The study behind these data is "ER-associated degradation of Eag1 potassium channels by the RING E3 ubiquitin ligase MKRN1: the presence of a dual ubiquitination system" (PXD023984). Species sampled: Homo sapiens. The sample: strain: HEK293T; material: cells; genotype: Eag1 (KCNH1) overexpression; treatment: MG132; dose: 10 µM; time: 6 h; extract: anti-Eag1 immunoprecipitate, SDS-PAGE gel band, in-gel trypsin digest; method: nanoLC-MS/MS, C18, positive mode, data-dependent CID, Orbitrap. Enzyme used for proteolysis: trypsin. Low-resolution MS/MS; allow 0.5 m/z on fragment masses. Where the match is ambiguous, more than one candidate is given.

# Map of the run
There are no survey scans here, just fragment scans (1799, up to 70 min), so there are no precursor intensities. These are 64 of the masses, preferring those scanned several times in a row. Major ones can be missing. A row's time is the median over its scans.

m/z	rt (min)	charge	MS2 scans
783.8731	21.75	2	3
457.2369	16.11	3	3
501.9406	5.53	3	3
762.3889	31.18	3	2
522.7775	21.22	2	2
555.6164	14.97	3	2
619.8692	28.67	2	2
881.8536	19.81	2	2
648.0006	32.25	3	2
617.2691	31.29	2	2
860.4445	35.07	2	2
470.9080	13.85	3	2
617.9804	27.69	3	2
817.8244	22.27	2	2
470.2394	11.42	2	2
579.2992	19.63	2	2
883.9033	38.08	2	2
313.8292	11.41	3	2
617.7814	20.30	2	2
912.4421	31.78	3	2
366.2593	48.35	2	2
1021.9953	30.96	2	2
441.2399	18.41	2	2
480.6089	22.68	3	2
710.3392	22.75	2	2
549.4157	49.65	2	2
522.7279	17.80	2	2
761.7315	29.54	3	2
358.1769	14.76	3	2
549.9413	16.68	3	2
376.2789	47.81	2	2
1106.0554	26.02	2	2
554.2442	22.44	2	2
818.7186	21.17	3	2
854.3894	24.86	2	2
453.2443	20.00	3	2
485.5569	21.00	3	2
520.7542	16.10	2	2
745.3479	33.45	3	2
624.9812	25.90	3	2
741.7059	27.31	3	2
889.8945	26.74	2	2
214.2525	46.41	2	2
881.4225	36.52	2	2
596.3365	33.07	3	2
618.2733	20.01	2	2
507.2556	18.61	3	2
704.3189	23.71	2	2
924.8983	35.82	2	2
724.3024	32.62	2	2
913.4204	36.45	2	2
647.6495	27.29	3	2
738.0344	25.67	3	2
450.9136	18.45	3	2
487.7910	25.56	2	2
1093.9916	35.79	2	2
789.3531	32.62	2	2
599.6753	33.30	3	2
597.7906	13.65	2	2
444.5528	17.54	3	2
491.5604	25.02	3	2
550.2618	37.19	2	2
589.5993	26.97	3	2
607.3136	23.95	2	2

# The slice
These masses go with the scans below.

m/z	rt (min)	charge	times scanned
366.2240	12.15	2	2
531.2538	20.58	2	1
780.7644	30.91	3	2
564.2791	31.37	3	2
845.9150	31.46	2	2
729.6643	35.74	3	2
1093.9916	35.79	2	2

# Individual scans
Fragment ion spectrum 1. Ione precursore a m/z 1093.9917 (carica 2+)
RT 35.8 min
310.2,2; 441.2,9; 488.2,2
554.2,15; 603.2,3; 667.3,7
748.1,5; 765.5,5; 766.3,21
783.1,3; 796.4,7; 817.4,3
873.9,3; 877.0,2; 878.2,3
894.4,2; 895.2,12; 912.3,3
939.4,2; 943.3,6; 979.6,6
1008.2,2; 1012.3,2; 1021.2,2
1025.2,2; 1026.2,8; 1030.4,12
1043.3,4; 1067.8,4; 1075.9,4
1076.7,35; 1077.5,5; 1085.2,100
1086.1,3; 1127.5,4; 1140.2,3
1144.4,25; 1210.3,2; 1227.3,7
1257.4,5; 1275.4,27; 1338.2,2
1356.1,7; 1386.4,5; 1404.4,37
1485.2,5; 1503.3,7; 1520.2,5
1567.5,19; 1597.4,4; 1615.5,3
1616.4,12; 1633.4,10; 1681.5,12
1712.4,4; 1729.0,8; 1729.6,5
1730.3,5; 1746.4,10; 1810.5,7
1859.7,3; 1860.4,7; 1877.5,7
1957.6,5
ID: QTFENYEMNSFEILMYK
Probability correct: 99%
Labelled peaks: 310.2 = y2 | 441.2 = y3 | 554.2 = y4 | 603.2 = b5-NH3 | 667.3 = y5 | 766.3 = b6-NH3 | 783.1 = b6 | 796.4 = y6 | 894.4 = b7-H2O | 895.2 = b7-NH3 | 912.3 = b7 | 943.3 = y7 | 1012.3 = y8-H2O | 1025.2 = b8-H2O | 1026.2 = b8-NH3 | 1030.4 = y8 | 1043.3 = b8 | 1085.2 = parent-H2O 2+ | 1127.5 = y9-NH3 | 1140.2 = b9-NH3 | 1144.4 = y9 | 1227.3 = b10-NH3 | 1257.4 = y10-H2O | 1275.4 = y10 | 1386.4 = y11-H2O | 1404.4 = y11 | 1503.3 = b12-NH3 | 1567.5 = y12 | 1615.5 = b13-H2O | 1616.4 = b13-NH3 | 1633.4 = b13 | 1681.5 = y13 | 1729.6 = b14-NH3 | 1746.4 = b14 | 1810.5 = y14 | 1859.7 = b15-H2O | 1877.5 = b15 | 1957.6 = y15

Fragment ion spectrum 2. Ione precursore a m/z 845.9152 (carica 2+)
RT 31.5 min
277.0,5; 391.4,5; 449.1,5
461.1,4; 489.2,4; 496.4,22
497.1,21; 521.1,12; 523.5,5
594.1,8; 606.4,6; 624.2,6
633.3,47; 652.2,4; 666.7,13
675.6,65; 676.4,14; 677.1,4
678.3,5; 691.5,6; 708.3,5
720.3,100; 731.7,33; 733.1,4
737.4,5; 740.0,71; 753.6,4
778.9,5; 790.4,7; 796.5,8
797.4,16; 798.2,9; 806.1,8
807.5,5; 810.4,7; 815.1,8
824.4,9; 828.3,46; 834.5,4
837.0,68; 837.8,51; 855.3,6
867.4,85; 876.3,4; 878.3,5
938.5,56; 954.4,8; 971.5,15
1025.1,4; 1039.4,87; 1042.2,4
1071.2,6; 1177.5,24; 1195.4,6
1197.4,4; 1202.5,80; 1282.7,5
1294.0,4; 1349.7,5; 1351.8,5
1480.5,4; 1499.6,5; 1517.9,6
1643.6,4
ID: VLEFYTAFSHSFSR
Probability correct: 99%
Labelled peaks: 489.2 = b4 | 496.4 = y4 | 633.3 = y5 | 652.2 = b5 | 675.6 = y11 2+ | 720.3 = y6 | 740.0 = y12 2+ | 796.5 = y13 2+ or a7 | 824.4 = b7 | 837.0 = parent-H2O 2+ | 867.4 = y7 | 938.5 = y8 | 954.4 = b8-NH3 | 971.5 = b8 | 1039.4 = y9 | 1177.5 = b10-H2O | 1202.5 = y10 | 1282.7 = b11 | 1349.7 = y11

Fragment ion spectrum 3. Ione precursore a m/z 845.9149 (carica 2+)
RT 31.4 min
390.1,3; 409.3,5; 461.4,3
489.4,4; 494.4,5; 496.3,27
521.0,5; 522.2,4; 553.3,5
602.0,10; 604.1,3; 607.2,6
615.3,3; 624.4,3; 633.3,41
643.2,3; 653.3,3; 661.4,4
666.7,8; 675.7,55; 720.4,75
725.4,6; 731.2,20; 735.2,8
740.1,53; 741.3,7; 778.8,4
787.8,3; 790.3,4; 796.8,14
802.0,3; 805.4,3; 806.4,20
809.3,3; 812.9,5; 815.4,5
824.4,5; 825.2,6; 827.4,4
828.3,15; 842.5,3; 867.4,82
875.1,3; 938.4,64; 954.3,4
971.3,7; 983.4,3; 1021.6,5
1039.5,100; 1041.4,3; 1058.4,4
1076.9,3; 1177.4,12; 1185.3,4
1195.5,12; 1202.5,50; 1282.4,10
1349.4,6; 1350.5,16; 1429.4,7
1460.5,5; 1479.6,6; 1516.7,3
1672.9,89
Same precursor as scan 2 and at about the same time. Recurring here: that scan's y6, y7, y8, y9, y10, y11, y11 2+ and y12 2+.
ID: VLEFYTAFSHSFSR
Probability correct: 99%
Labelled peaks: 409.3 = y3 | 496.3 = y4 | 602.0 = y10 2+ | 615.3 = y5-H2O | 624.4 = a5 | 633.3 = y5 | 666.7 = y11-H2O 2+ or y11-NH3 2+ | 675.7 = y11 2+ | 720.4 = y6 | 725.4 = a6 | 735.2 = b6-H2O | 740.1 = y12 2+ | 796.8 = y13 2+ | 806.4 = b7-H2O | 824.4 = b7 | 867.4 = y7 | 938.4 = y8 | 971.3 = b8 | 1021.6 = y9-H2O | 1039.5 = y9 | 1058.4 = b9 | 1177.4 = b10-H2O | 1195.5 = b10 | 1202.5 = y10 | 1282.4 = b11 | 1349.4 = y11 | 1460.5 = y12-H2O | 1516.7 = b13

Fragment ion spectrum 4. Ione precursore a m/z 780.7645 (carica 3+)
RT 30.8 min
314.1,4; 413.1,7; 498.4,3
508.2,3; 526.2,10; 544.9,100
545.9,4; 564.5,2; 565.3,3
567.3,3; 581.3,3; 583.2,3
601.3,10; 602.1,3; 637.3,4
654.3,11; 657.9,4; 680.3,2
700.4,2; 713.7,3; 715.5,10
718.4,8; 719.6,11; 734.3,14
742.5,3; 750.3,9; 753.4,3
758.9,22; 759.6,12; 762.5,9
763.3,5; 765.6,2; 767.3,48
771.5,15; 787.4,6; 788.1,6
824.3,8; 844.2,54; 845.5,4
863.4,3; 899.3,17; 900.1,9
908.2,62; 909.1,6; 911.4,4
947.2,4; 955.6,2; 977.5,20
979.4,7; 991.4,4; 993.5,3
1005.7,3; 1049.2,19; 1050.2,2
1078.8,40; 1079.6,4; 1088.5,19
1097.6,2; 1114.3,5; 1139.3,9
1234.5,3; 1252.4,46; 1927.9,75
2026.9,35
ID: LAEVLQLGSDILPQYKQEAPK
Probability correct: 99%
Labelled peaks: 314.1 = b3 | 413.1 = b4 | 508.2 = b5-H2O | 526.2 = b5 | 544.9 = y9 2+ | 601.3 = y10 2+ | 654.3 = b6 | 657.9 = y11 2+ | 700.4 = y6 | 715.5 = y12 2+ | 719.6 = y19 3+ | 758.9 = y13 2+ | 767.3 = b7 | 787.4 = y14 2+ | 824.3 = b8 | 844.2 = y15 2+ | 863.4 = y7 | 899.3 = y16-NH3 2+ or y16-H2O 2+ | 908.2 = y16 2+ | 911.4 = b9 | 955.6 = y17-H2O 2+ | 991.4 = y8 | 1049.2 = b19 2+ | 1078.8 = y19 2+ | 1088.5 = y9 | 1097.6 = b20 2+ | 1114.3 = y20 2+ | 1139.3 = b11 | 1234.5 = b12-H2O | 1252.4 = b12 | 1927.9 = y17 | 2026.9 = y18

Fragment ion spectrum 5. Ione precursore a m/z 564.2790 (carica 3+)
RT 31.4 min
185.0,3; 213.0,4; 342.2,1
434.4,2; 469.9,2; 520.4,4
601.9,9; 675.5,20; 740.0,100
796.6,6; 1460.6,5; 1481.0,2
The same neutral mass as scan 3, in a different charge state and at about the same time. The peaks in common include scan 3's y10 2+, y11 2+, y12 2+ and y13 2+.
ID: VLEFYTAFSHSFSR
Probability correct: 99%
Labelled peaks: 185.0 = a2 | 213.0 = b2 | 342.2 = b3 | 434.4 = y7 2+ | 520.4 = y9 2+ | 601.9 = y10 2+ | 675.5 = y11 2+ | 740.0 = y12 2+ | 796.6 = y13 2+ | 1460.6 = y12-H2O

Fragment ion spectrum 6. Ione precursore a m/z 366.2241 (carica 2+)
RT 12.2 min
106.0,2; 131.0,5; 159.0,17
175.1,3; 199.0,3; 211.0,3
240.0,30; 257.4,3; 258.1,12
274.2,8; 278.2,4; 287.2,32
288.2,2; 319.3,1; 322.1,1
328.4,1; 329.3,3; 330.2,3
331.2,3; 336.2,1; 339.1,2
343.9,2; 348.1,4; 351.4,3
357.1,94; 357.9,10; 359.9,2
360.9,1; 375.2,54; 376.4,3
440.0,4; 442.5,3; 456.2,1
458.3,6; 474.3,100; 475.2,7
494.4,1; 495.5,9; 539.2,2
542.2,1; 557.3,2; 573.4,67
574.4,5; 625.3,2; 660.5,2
ID: ASVVTVR
Probability correct: 95%
Labelled peaks: 131.0 = a2 | 159.0 = b2 | 175.1 = y1 | 240.0 = b3-H2O | 258.1 = b3 | 274.2 = y2 | 287.2 = y5 2+ | 329.3 = a4 | 357.1 = parent-H2O 2+ | 375.2 = y3 | 376.4 = y3 13C | 458.3 = b5 | 474.3 = y4 | 475.2 = y4 13C | 557.3 = b6 | 573.4 = y5 | 574.4 = y5 13C

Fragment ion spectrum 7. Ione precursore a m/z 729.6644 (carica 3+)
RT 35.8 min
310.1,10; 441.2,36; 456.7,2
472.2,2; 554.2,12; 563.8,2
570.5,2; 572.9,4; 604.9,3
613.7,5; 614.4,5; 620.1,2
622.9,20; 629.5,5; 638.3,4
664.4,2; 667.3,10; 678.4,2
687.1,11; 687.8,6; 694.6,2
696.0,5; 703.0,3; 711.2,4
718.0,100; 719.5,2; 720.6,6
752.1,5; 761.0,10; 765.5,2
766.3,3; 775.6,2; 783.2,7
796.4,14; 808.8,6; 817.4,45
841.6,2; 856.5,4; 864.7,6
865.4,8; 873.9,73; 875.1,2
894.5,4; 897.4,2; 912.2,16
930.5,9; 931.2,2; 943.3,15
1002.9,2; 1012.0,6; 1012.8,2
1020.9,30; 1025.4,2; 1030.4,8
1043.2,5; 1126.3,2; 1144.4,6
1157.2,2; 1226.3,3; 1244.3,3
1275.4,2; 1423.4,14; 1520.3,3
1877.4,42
The same neutral mass as scan 1, in a different charge state and at about the same time. Shared peaks include that scan's y3, y4, y5, y6, y7, y8, y9 and y10.
ID: QTFENYEMNSFEILMYK
Probability correct: 99%
Labelled peaks: 310.1 = y2 | 441.2 = y3 | 472.2 = y7 2+ | 554.2 = y4 | 563.8 = y9-H2O 2+ | 572.9 = y9 2+ | 613.7 = b10-H2O 2+ | 620.1 = b5 | 622.9 = b10 2+ | 638.3 = y10 2+ | 667.3 = y5 | 687.1 = b11-H2O 2+ | 703.0 = y11 2+ | 761.0 = b12 2+ | 766.3 = b6-NH3 | 783.2 = b6 | 796.4 = y6 | 817.4 = b13 2+ | 841.6 = y13 2+ | 864.7 = b14-H2O 2+ | 873.9 = b14 2+ | 912.2 = b7 | 930.5 = b15-H2O 2+ | 943.3 = y7 | 1012.0 = b16-H2O 2+ | 1020.9 = b16 2+ or y16-H2O 2+ | 1030.4 = y8 | 1043.2 = b8 | 1144.4 = y9 | 1157.2 = b9 | 1226.3 = b10-H2O | 1244.3 = b10 | 1275.4 = y10 | 1520.3 = b12 | 1877.4 = b15

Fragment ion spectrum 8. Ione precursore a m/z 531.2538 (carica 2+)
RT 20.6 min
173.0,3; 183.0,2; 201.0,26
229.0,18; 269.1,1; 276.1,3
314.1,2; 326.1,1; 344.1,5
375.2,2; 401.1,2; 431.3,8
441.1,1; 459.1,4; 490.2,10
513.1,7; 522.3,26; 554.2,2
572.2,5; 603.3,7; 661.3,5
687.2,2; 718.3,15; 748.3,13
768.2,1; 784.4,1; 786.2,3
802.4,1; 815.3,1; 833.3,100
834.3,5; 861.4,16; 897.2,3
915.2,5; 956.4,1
ID: DLDDLDVEK
Probability correct: 99%
Labelled peaks: 201.0 = a2 | 229.0 = b2 | 276.1 = y2 | 326.1 = b3-H2O | 344.1 = b3 | 375.2 = y3 | 441.1 = b4-H2O | 459.1 = b4 | 490.2 = y4 | 522.3 = parent-H2O 2+ | 554.2 = b5-H2O | 572.2 = b5 | 603.3 = y5 | 718.3 = y6 | 786.2 = b7 | 815.3 = y7-H2O | 833.3 = y7 | 834.3 = y7 13C | 915.2 = b8

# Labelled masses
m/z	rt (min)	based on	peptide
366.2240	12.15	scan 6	ASVVTVR
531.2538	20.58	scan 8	DLDDLDVEK
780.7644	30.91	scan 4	LAEVLQLGSDILPQYKQEAPK
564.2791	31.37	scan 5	VLEFYTAFSHSFSR
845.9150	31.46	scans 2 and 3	VLEFYTAFSHSFSR
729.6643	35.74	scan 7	QTFENYEMNSFEILMYK
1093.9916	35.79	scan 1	QTFENYEMNSFEILMYK